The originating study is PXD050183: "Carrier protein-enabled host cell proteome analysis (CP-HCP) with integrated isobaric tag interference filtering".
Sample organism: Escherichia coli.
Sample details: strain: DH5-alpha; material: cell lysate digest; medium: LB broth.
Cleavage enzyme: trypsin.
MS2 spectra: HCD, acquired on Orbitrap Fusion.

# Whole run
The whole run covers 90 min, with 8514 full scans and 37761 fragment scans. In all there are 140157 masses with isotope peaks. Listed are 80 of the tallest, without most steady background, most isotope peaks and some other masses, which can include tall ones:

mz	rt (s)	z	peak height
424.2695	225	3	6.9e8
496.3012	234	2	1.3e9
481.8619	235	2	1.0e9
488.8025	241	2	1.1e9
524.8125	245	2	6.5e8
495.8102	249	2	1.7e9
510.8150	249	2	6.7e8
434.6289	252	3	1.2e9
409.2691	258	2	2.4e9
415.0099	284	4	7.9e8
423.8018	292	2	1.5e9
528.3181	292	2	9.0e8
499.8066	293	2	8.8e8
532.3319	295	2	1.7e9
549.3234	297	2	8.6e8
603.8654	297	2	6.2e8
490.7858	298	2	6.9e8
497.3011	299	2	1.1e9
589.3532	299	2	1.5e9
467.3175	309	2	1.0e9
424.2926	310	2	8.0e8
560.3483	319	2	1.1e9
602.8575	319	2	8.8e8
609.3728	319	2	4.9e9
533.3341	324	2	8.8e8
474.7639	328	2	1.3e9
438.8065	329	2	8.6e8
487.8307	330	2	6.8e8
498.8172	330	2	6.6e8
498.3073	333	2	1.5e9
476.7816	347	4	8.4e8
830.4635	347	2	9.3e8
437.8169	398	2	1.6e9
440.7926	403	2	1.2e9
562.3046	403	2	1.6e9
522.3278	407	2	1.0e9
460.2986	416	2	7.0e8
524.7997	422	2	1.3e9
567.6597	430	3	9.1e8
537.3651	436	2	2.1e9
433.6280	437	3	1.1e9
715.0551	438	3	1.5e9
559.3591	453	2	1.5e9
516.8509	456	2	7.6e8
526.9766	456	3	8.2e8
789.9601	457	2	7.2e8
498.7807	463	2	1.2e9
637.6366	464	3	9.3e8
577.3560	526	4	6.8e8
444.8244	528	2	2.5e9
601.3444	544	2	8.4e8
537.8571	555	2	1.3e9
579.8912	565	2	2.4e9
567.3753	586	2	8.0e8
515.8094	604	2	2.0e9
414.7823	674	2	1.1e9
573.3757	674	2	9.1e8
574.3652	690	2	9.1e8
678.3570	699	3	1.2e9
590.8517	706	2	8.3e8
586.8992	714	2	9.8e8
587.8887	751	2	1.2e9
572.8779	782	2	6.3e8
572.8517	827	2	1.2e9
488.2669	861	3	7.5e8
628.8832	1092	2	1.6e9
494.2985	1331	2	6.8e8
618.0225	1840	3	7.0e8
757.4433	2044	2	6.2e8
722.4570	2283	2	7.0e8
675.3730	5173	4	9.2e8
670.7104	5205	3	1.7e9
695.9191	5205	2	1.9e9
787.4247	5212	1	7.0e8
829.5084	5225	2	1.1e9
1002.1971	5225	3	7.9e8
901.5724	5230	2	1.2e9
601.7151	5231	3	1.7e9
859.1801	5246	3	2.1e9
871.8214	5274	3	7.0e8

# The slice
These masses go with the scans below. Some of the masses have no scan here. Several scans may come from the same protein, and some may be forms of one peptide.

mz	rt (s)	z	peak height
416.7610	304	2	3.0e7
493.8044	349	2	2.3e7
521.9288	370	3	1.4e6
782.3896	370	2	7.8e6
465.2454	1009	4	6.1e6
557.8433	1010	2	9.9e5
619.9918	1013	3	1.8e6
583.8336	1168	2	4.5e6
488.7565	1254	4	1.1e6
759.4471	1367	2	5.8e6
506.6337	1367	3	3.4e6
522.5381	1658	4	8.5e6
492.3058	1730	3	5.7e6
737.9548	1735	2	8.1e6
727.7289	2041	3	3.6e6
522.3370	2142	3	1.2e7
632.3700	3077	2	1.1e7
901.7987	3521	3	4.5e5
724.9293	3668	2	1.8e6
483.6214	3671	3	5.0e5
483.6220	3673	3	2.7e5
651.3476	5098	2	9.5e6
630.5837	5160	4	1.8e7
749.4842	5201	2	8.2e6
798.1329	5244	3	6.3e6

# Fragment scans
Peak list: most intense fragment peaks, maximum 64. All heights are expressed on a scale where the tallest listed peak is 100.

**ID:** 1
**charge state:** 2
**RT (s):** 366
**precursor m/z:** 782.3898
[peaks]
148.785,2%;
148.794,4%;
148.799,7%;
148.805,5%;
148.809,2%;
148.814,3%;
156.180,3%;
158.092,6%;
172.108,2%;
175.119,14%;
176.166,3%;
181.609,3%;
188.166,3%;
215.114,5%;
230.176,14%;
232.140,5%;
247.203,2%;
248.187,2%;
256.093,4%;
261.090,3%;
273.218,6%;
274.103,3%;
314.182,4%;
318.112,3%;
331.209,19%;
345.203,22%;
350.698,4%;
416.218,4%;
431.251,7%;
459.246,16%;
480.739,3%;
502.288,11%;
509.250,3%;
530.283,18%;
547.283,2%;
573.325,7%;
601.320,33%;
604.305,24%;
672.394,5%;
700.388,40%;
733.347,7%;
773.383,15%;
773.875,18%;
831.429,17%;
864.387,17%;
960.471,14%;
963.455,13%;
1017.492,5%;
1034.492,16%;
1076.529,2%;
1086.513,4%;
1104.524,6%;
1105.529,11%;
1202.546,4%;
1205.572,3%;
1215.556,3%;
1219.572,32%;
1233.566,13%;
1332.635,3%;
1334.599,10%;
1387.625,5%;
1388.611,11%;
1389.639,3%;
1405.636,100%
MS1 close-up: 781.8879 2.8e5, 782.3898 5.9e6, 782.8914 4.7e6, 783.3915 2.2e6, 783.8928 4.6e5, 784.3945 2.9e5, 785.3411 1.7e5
Sequence: [TMT6plex]-DNAAVMEGSEVGR (confidence 0.99)
Peak annotations:
y1	175.119
y2	232.140
y3	331.209
y5	547.283
y6	604.305
y7	733.347
y8	864.387
y9	963.455
y10	1034.492
y11	1105.529
y12	1219.572
b1	345.203
b2	459.246
b3	530.283
b4	601.320
b5	700.388
b6	831.429
b7	960.471
b8	1017.492
b9	1104.524
b10	1233.566
b11	1332.635
b12	1389.639
y1-NH3	158.092
y2-NH3	215.114
y3-NH3	314.182
y12-NH3	1202.546
b9-H2O	1086.513
b10-H2O	1215.556
a2	431.251
a3	502.288
a9	1076.529
a10	1205.572
precursor-H2O 2+	773.383
precursor-NH3 2+	773.875
int. EGS-H2O	256.093
int. ME	261.090
int. EGS	274.103
int. MEG	318.112

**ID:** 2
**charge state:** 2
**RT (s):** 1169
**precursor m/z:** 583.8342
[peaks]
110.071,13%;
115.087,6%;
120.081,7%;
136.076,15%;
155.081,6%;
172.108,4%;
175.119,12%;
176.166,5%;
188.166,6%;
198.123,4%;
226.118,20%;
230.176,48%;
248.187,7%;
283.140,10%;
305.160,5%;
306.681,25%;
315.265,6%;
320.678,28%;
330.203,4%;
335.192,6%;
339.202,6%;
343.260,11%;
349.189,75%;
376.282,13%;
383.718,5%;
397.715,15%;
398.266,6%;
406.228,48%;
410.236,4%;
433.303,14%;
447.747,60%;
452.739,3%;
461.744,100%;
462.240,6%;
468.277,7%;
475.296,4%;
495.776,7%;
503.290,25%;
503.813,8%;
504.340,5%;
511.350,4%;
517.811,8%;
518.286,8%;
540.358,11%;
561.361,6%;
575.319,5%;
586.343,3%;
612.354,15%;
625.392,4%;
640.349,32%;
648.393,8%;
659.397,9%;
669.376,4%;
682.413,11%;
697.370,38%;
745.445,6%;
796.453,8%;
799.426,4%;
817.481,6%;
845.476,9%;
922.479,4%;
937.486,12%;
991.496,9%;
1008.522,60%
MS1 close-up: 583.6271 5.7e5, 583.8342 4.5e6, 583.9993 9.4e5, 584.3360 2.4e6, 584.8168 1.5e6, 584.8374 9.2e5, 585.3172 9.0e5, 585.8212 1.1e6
Sequence: [TMT6plex]-PALNGYFR (confidence 0.80)
Peak annotations:
y1	175.119
b2	398.266
b3	511.350
b4	625.392
b5	682.413
b6	845.476
y2-NH3	305.160
a6	817.481
precursor-NH3 2+	575.319
imm(F)	120.081
imm(Y)	136.076

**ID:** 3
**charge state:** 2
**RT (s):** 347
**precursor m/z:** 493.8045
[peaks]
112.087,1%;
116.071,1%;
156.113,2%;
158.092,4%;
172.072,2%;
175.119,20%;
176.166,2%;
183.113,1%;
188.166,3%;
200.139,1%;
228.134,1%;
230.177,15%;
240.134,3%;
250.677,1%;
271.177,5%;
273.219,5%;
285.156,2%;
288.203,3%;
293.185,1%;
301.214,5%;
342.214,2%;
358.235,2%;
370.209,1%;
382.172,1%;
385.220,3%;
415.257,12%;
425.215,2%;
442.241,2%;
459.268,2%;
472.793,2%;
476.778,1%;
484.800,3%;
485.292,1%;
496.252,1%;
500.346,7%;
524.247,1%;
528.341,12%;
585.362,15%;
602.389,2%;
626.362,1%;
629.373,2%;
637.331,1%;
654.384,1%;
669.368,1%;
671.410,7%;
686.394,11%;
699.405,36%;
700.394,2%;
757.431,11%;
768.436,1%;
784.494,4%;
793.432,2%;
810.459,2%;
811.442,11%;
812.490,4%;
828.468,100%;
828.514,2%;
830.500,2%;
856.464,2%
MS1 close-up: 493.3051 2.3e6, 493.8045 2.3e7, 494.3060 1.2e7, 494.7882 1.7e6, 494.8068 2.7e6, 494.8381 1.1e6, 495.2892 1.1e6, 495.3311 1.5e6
Sequence: [TMT6plex]-AGGIGNIR (confidence 0.99)
Peak annotations:
y1	175.119
y2	288.203
y4	459.268
y6	629.373
y7	686.394
b1	301.214
b2	358.235
b3	415.257
b4	528.341
b5	585.362
b6	699.405
b7	812.490
y1-NH3	158.092
y2-NH3	271.177
y3-NH3	385.220
y4-NH3	442.241
y7-NH3	669.368
a1	273.219
a4	500.346
a6	671.410
a7	784.494
precursor-H2O 2+	484.800
precursor-NH3 2+	485.292
int. GGI	228.134
int. IGN	285.156
imm(R-NH3)	112.087

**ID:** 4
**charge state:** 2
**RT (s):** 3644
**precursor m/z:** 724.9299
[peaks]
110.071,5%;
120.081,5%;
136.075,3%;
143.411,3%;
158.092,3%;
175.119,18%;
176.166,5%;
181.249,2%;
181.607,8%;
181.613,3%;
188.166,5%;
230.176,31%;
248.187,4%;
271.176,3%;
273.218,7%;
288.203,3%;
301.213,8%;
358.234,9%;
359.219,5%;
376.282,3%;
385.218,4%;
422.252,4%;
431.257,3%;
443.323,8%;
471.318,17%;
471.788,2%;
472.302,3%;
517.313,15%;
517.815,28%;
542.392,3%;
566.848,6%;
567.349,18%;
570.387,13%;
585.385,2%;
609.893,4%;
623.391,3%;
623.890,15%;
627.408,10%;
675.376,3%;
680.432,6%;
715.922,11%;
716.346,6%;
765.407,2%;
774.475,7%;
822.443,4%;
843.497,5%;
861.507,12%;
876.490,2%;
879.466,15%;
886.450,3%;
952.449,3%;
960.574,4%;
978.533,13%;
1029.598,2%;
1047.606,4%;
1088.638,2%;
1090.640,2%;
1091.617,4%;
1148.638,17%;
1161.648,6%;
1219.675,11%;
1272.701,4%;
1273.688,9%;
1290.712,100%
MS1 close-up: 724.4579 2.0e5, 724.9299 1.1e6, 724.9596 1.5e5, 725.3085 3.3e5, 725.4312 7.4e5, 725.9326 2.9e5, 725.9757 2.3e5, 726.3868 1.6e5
Sequence: [TMT6plex]-AGLVGFSVSNLR (confidence 0.99)
Peak annotations:
y1	175.119
y2	288.203
y6	675.376
y7	822.443
y8	879.466
y9	978.533
y10	1091.617
y11	1148.638
b1	301.213
b2	358.234
b3	471.318
b4	570.387
b5	627.408
b6	774.475
b7	861.507
b8	960.574
b9	1047.606
b10	1161.648
y1-NH3	158.092
y2-NH3	271.176
y3-NH3	385.218
b7-H2O	843.497
b9-H2O	1029.598
a3	443.323
precursor-H2O 2+	715.922
imm(F)	120.081

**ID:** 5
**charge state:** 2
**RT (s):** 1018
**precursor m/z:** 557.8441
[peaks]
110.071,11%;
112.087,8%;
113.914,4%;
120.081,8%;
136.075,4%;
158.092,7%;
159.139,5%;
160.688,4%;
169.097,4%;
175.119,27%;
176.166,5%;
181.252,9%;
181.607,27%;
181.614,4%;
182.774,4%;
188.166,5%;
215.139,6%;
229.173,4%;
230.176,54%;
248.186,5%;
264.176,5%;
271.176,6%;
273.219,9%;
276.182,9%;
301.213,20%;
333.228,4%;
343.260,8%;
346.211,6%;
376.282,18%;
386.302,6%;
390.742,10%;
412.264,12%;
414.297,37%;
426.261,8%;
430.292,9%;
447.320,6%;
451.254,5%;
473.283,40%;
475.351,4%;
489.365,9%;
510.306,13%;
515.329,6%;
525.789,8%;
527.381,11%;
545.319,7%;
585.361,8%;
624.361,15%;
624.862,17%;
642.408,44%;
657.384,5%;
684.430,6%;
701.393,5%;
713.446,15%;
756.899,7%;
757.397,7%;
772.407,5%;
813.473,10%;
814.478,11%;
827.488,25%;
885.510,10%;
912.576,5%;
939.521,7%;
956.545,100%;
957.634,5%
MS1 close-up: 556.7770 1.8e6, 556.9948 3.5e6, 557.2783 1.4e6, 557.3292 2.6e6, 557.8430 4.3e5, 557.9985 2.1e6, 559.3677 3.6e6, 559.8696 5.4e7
Sequence: [TMT6plex]-ALIDANLR (confidence 0.99)
Peak annotations:
y1	175.119
y4	473.283
y6	701.393
y7	814.478
b1	301.213
b2	414.297
b3	527.381
b4	642.408
b5	713.446
b6	827.488
y1-NH3	158.092
y2-NH3	271.176
a1	273.219
a2	386.302
imm(R-NH3)	112.087

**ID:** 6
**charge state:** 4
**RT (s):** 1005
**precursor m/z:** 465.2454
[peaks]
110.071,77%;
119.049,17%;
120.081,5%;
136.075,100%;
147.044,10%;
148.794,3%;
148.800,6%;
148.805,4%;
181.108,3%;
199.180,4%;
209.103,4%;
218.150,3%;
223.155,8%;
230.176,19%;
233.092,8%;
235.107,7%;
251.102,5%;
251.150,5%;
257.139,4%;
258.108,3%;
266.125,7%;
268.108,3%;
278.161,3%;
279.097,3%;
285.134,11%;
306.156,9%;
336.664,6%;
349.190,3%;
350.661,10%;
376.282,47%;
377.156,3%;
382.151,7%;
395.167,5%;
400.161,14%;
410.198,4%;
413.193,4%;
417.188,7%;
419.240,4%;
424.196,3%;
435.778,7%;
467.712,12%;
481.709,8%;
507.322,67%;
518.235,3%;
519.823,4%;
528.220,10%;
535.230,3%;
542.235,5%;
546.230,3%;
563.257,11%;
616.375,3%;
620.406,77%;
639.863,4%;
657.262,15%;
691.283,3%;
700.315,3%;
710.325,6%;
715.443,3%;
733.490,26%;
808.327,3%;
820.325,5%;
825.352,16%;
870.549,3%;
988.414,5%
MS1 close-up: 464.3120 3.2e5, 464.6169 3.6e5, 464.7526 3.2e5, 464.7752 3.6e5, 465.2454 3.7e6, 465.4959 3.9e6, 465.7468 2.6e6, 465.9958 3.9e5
Sequence: YDFHQEPAHILMK[TMT6plex] (confidence 0.99)
Peak annotations:
y1	376.282
y2	507.322
y3	620.406
y4	733.490
y5	870.549
y5 2+	435.778
y7 2+	519.823
b2	279.097
b5	691.283
b6	820.325
b8	988.414
y9-NH3 2+	639.863
a2	251.102
int. AH-CO	181.108
int. AH	209.103
int. HI-CO	223.155
int. HI	251.150
int. FH-CO	257.139
int. QE	258.108
int. HQ	266.125
int. FH	285.134
int. PAH	306.156
int. HQE-H2O	377.156
int. HQE	395.167
int. DFH	400.161
int. FHQ	413.193
int. PAHI	419.240
int. DFHQ	528.220
int. FHQE	542.235
imm(H)	110.071
imm(F)	120.081
imm(Y)	136.075

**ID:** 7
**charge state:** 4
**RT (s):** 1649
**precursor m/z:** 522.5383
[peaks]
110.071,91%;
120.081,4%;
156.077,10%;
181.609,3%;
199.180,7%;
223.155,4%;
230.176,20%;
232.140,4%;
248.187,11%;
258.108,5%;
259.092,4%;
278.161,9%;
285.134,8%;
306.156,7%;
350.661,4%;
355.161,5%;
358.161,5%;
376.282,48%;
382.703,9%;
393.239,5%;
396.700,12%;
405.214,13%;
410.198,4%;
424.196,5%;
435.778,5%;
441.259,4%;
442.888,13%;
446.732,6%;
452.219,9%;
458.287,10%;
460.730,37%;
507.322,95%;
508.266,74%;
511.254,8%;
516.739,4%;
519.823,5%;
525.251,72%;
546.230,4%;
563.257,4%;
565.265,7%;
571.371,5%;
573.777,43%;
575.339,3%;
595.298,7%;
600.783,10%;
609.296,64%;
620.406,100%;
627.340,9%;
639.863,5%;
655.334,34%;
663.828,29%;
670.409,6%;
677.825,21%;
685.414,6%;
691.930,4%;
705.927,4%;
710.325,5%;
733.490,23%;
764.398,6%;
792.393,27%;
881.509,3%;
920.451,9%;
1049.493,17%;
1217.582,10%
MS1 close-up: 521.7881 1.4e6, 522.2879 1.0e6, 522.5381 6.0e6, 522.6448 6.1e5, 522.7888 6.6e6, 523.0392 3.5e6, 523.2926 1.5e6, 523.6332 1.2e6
Relative to scan 6, the neutral mass is about 229.17 Da heavier. The peaks in common include scan 6's y1, y2, y3, y4, y5 2+ and y7 2+. Moved by the same mass: scan 6's b2 to 508.266, b5 to 920.451, b6 to 1049.493, b8 to 1217.582.
Sequence: [TMT6plex]-YDFHQEPAHILMK[TMT6plex] (confidence 0.99)
Peak annotations:
y1	376.282
y2	507.322
y3	620.406
y4	733.490
y5 2+	435.778
y7 2+	519.823
b1	393.239
b2	508.266
b3	655.334
b4	792.393
b4 2+	396.700
b5	920.451
b5 2+	460.730
b6	1049.493
b6 2+	525.251
b7 2+	573.777
b8	1217.582
b8 2+	609.296
b9 2+	677.825
b9 3+	452.219
y8-H2O 2+	575.339
y9-NH3 2+	639.863
b6-NH3 2+	516.739
b7-NH3 2+	565.265
b8-NH3 2+	600.783
a3	627.340
a4	764.398
int. QE	258.108
int. FH	285.134
int. PAH	306.156
int. QEP	355.161
imm(H)	110.071
imm(F)	120.081

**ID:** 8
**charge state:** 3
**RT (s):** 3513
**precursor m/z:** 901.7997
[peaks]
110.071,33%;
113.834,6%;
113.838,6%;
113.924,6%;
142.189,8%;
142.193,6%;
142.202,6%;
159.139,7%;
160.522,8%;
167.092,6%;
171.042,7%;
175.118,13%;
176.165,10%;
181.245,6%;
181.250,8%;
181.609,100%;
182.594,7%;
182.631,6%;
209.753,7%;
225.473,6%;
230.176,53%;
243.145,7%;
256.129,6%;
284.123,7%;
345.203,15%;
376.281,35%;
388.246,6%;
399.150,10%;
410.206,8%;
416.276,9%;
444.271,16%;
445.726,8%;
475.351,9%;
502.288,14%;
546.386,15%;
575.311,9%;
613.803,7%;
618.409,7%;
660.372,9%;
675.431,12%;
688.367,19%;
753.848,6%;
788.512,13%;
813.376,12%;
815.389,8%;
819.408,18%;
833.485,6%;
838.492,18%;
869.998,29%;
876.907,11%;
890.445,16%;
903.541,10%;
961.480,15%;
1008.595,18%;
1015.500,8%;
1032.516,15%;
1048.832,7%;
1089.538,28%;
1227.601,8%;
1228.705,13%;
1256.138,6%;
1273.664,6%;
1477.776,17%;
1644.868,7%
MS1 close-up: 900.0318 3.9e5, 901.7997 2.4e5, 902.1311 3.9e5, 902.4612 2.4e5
Sequence: [TMT6plex]-SANWMAAAGHPGEDAGLYEAVK[TMT6plex] (confidence 0.99)
Peak annotations:
y1	376.281
y2	475.351
y3	546.386
y4	675.431
y5	838.492
y7	1008.595
y12	1477.776
b2	388.246
b3	502.288
b4	688.367
b5	819.408
b6	890.445
b7	961.480
b8	1032.516
b9	1089.538
b10 2+	613.803
b16 2+	876.907
b8-NH3	1015.500
a4	660.372
int. PGE	284.123
imm(H)	110.071

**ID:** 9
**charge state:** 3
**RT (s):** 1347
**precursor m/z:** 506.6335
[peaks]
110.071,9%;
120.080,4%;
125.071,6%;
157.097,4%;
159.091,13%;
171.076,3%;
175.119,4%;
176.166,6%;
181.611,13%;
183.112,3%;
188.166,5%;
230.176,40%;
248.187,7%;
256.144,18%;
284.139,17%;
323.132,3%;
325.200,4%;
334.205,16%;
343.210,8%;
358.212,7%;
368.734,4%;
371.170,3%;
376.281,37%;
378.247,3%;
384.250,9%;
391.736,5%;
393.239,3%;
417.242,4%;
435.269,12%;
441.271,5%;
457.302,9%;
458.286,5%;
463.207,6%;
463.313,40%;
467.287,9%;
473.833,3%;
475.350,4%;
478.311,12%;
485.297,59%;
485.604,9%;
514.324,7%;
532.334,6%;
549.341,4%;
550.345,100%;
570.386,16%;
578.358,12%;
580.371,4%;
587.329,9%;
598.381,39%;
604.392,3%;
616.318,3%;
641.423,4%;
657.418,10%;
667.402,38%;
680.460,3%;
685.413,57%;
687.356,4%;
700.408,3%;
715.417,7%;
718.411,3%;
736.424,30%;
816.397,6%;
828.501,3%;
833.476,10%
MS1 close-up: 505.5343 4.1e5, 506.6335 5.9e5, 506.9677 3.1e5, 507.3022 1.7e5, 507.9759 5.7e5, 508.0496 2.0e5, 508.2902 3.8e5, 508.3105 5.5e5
Sequence: [TMT6plex]-PGTISPWSSK[TMT6plex] (confidence 0.99)
Peak annotations:
y1	376.281
y2	463.313
y3	550.345
y4	736.424
y5	833.476
y5 2+	417.242
b2	384.250
b3	485.297
b4	598.381
b5	685.413
y3-H2O	532.334
y4-H2O	718.411
y9-H2O 2+	587.329
b3-H2O	467.287
b4-H2O	580.371
b5-H2O	667.402
a3	457.302
a4	570.386
a5	657.418
imm(W)	159.091

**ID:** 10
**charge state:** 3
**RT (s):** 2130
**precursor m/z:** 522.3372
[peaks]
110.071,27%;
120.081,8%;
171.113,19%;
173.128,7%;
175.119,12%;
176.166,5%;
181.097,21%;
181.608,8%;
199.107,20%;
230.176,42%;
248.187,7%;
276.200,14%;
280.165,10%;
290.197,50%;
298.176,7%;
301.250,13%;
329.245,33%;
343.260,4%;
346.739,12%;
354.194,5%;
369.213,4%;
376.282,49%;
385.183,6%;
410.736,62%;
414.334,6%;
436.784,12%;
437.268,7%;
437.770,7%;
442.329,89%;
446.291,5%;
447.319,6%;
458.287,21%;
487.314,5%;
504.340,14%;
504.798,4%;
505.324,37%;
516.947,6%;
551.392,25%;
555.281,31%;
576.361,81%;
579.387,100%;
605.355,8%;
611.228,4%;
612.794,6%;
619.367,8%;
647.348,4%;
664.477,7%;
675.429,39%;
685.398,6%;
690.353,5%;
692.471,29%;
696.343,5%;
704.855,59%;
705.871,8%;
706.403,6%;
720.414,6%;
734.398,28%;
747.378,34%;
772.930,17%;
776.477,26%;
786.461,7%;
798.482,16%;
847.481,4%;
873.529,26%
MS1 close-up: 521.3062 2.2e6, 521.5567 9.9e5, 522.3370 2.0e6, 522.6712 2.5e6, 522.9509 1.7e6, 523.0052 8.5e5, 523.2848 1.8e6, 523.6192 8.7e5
Sequence: [TMT6plex]-VLHLPTVAEK[TMT6plex] (confidence 0.99)
Peak annotations:
y1	376.282
y2	505.324
y3	576.361
y4	675.429
y5	776.477
y6	873.529
y6 2+	437.268
b1	329.245
b2	442.329
b3	579.387
b3 2+	290.197
b4	692.471
b4 2+	346.739
y2-H2O	487.314
b6-H2O 2+	436.784
a1	301.250
a2	414.334
a3	551.392
a4	664.477
int. VA	171.113
int. PT-H2O	181.097
int. PT	199.107
imm(H)	110.071
y6 2+ iso1	437.770

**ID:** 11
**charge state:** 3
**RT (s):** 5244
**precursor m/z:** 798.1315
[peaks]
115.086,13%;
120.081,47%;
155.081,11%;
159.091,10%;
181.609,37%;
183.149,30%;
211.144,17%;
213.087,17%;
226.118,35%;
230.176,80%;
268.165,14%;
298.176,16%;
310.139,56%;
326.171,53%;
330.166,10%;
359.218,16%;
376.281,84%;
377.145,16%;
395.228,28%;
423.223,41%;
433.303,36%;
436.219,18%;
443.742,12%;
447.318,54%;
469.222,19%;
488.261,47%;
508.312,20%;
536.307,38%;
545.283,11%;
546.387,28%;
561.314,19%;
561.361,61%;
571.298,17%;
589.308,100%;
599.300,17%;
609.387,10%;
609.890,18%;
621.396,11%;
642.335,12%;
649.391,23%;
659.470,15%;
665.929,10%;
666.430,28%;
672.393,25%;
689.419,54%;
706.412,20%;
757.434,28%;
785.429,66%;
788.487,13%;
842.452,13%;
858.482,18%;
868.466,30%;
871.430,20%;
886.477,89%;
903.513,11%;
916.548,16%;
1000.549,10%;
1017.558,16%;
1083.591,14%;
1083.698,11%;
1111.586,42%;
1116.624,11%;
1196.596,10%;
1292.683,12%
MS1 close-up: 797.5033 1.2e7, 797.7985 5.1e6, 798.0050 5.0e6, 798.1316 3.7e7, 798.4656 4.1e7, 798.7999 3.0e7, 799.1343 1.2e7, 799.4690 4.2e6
Sequence: [TMT6plex]-HFDNQPIDLPLDVLLGK[TMT6plex] (confidence 0.90)
Peak annotations:
y1	376.281
y2	433.303
y3	546.387
y4	659.470
y8	1083.698
b5	871.430
b5 2+	436.219
b8	1196.596
b16-NH3 2+	1000.549
imm(F)	120.081

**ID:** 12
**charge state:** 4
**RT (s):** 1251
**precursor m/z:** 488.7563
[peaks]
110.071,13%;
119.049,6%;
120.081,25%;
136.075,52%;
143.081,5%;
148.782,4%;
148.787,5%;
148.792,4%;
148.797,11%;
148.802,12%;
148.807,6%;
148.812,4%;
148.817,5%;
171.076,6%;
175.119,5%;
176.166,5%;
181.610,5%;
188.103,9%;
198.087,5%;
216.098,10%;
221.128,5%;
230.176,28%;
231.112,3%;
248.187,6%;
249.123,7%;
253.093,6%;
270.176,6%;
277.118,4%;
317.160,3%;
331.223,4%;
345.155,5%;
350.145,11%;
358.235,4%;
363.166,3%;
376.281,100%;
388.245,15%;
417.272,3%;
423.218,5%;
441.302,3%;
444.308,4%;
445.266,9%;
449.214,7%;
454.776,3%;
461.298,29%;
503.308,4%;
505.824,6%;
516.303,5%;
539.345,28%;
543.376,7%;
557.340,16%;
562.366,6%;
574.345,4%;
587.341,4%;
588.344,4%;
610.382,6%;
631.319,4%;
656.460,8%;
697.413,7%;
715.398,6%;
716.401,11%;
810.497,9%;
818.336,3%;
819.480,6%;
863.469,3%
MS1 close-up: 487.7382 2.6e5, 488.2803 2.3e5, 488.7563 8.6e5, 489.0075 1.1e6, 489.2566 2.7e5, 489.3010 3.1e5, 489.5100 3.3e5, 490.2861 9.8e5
Sequence: NTFETTPDHVLSAYK[TMT6plex] (confidence 0.99)
Peak annotations:
y1	376.281
y2	539.345
y2 2+	270.176
y3	610.382
y4	697.413
y5	810.497
b2	216.098
b3	363.166
b2-H2O	198.087
b3-H2O	345.155
a2	188.103
int. TF-CO	221.128
int. TF-H2O	231.112
int. TF	249.123
int. DH	253.093
int. FE	277.118
imm(H)	110.071
imm(F)	120.081
imm(Y)	136.075

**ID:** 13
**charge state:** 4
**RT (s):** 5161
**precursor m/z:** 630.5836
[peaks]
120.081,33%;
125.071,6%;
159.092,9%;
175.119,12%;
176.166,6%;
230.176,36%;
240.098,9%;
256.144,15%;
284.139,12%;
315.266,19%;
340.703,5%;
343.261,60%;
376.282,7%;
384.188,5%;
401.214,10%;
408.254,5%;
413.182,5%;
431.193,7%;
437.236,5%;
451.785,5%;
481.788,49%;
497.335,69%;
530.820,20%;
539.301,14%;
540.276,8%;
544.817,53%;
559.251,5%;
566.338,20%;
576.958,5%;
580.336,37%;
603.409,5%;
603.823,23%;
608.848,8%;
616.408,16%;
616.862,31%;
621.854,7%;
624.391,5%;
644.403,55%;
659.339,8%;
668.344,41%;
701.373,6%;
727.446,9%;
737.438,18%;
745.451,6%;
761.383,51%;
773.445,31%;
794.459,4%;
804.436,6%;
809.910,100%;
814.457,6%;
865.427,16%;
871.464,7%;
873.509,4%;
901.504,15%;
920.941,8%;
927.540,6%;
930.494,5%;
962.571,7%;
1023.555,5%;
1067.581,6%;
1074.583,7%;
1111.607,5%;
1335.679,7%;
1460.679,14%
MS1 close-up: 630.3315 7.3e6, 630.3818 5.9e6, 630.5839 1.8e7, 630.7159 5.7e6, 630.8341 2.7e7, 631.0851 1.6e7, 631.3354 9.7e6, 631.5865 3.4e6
Sequence: [TMT6plex]-IPGFEQPWEEDFGK[TMT6plex]PER (confidence 0.99)
Peak annotations:
y1	175.119
y3	401.214
y5 2+	408.254
y6	962.571
y6 2+	481.788
y7 2+	539.301
y8 2+	603.823
y9	1335.679
y9 2+	668.344
y10 2+	761.383
y11 2+	809.910
y11 3+	540.276
b1	343.261
b3	497.335
b4	644.403
b5	773.445
b6	901.504
y3-NH3	384.188
y9-H2O 2+	659.339
y12-NH3 2+	865.427
a1	315.266
a4	616.408
a5	745.451
a6	873.509
int. PW-CO	256.144
int. PW	284.139
int. PWE	413.182
int. PGFE	431.193
int. PGFEQ	559.251
imm(F)	120.081
imm(W)	159.092

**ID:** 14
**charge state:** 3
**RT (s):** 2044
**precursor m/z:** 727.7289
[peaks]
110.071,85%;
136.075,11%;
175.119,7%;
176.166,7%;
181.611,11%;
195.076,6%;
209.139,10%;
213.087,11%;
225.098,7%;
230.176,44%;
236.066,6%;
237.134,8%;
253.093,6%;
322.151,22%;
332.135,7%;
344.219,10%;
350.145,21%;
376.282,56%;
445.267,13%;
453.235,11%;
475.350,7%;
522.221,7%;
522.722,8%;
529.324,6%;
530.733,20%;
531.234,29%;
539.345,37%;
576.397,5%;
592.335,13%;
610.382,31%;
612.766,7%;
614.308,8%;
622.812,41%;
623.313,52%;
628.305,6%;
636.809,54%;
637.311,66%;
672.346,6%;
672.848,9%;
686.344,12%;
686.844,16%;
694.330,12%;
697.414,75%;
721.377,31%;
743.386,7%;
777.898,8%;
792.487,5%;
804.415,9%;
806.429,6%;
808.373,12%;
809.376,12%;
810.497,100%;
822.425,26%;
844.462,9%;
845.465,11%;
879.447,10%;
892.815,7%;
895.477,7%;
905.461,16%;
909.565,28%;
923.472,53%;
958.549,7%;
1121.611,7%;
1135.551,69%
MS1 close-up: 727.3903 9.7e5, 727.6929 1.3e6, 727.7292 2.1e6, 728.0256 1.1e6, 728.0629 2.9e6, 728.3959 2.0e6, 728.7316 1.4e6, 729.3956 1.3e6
Against scan 12, the neutral mass is about 229.17 Da heavier. The peaks in common include that scan's y1, y2, y3, y4 and y5. Moved by the same mass: that scan's b2 to 445.267, b3 to 592.335.
Sequence: [TMT6plex]-NTFETTPDHVLSAYK[TMT6plex] (confidence 0.99)
Peak annotations:
y1	376.282
y2	539.345
y3	610.382
y4	697.414
y5	810.497
y6	909.565
b1	344.219
b2	445.267
b3	592.335
b4	721.377
b5	822.425
b6	923.472
b8	1135.551
b9 2+	636.809
b10 2+	686.344
y5-H2O	792.487
b5-H2O	804.415
b6-H2O	905.461
b9-NH3 2+	628.305
b12-NH3 2+	777.898
a6	895.477
int. HV-CO	209.139
int. PD	213.087
int. DH-CO	225.098
int. HV	237.134
int. DH	253.093
imm(H)	110.071
imm(Y)	136.075
b9 2+ iso1	637.311
b10 2+ iso1	686.844

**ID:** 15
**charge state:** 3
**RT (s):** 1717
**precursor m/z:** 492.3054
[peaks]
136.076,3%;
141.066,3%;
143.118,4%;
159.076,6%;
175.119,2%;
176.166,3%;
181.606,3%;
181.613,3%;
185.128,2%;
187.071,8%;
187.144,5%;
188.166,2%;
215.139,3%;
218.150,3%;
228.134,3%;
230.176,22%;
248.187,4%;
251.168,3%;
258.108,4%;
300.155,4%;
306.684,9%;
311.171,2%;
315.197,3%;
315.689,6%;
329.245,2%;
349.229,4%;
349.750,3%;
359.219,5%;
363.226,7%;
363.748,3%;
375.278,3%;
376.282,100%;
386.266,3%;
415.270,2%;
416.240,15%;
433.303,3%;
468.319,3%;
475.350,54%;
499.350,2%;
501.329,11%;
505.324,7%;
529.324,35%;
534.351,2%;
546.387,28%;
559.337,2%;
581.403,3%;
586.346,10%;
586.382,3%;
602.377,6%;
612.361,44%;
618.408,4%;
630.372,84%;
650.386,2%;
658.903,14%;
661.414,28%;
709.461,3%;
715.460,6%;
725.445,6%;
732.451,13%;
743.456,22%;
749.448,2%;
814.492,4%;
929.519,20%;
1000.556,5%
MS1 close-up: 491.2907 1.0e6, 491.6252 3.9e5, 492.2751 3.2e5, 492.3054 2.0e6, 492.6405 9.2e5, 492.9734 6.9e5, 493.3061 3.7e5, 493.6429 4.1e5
Sequence: [TMT6plex]-EGITIADAVK[TMT6plex] (confidence 0.99)
Peak annotations:
y1	376.282
y2	475.350
y3	546.387
y4	661.414
y5	732.451
b1	359.219
b2	416.240
b3	529.324
b4	630.372
b5	743.456
b6	814.492
b7	929.519
b8	1000.556
b4-H2O	612.361
b5-H2O	725.445
a3	501.329
a4	602.377
a5	715.460
int. AD-CO	159.076
int. IA	185.128
int. AD	187.071
int. IT-CO	187.144
int. IT	215.139
int. ADA	258.108

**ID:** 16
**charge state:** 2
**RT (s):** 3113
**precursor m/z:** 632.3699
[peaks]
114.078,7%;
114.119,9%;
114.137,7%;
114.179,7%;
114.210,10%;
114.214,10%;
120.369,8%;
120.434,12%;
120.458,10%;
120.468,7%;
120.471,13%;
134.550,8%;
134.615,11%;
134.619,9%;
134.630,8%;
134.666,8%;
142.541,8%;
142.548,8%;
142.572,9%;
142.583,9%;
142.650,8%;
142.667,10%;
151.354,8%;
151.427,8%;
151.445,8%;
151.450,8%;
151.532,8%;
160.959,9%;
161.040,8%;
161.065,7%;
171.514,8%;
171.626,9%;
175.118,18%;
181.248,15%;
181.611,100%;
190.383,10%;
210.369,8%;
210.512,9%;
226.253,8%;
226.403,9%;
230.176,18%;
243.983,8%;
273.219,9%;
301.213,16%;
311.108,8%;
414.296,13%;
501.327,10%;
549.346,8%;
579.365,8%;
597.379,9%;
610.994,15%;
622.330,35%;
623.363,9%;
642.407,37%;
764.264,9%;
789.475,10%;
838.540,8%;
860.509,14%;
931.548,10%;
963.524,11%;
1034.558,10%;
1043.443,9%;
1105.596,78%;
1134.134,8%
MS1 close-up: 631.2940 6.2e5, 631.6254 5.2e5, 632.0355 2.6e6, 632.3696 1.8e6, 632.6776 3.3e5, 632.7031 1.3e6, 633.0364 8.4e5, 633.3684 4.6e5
Sequence: [TMT6plex]-ALLDFAASAR (confidence 0.99)
Peak annotations:
y1	175.118
y6	622.330
y9	963.524
b2	414.296
b4	642.407
b5	789.475
b6	860.509
b7	931.548
precursor-H2O 2+	623.363

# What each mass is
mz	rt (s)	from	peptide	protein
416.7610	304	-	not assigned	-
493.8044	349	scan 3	[TMT6plex]-AGGIGNIR	purL
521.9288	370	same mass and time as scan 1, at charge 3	[TMT6plex]-DNAAVMEGSEVGR	purL
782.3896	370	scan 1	[TMT6plex]-DNAAVMEGSEVGR	purL
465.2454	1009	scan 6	YDFHQEPAHILMK[TMT6plex]	purL
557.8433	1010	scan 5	[TMT6plex]-ALIDANLR	purL
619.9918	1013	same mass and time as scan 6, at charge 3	YDFHQEPAHILMK[TMT6plex]	purL
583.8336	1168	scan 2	[TMT6plex]-PALNGYFR (uncertain)	purL, if the peptide is right
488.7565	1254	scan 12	NTFETTPDHVLSAYK[TMT6plex]	purL
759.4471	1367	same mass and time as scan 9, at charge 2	[TMT6plex]-PGTISPWSSK[TMT6plex]	purL
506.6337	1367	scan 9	[TMT6plex]-PGTISPWSSK[TMT6plex]	purL
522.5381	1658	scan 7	[TMT6plex]-YDFHQEPAHILMK[TMT6plex]	purL
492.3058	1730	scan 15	[TMT6plex]-EGITIADAVK[TMT6plex]	purL
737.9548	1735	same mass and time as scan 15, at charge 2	[TMT6plex]-EGITIADAVK[TMT6plex]	purL
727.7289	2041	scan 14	[TMT6plex]-NTFETTPDHVLSAYK[TMT6plex]	purL
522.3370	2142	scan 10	[TMT6plex]-VLHLPTVAEK[TMT6plex]	purL
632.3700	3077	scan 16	[TMT6plex]-ALLDFAASAR	purL
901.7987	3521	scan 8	[TMT6plex]-SANWMAAAGHPGEDAGLYEAVK[TMT6plex]	purL
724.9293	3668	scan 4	[TMT6plex]-AGLVGFSVSNLR	purL
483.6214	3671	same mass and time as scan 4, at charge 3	[TMT6plex]-AGLVGFSVSNLR	purL
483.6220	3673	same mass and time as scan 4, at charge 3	[TMT6plex]-AGLVGFSVSNLR	purL
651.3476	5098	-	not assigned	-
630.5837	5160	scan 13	[TMT6plex]-IPGFEQPWEEDFGK[TMT6plex]PER	purL
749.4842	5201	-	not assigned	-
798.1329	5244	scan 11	[TMT6plex]-HFDNQPIDLPLDVLLGK[TMT6plex]	purL

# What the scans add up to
- Scans 1, 3, 4, 5, 6, 7, 8, 9, 10, 11, 12, 13, 14, 15 and 16: 13 peptides of Phosphoribosylformylglycinamidine synthase (purL, Q8XA46). These scans cover residues 81-90, 170-177, 243-270, 280-292, 330-358, 414-421, 592-608, 629-638, 640-649, 704-713 and 737-758 of its 1295 residues. Scan 2 may belong here too.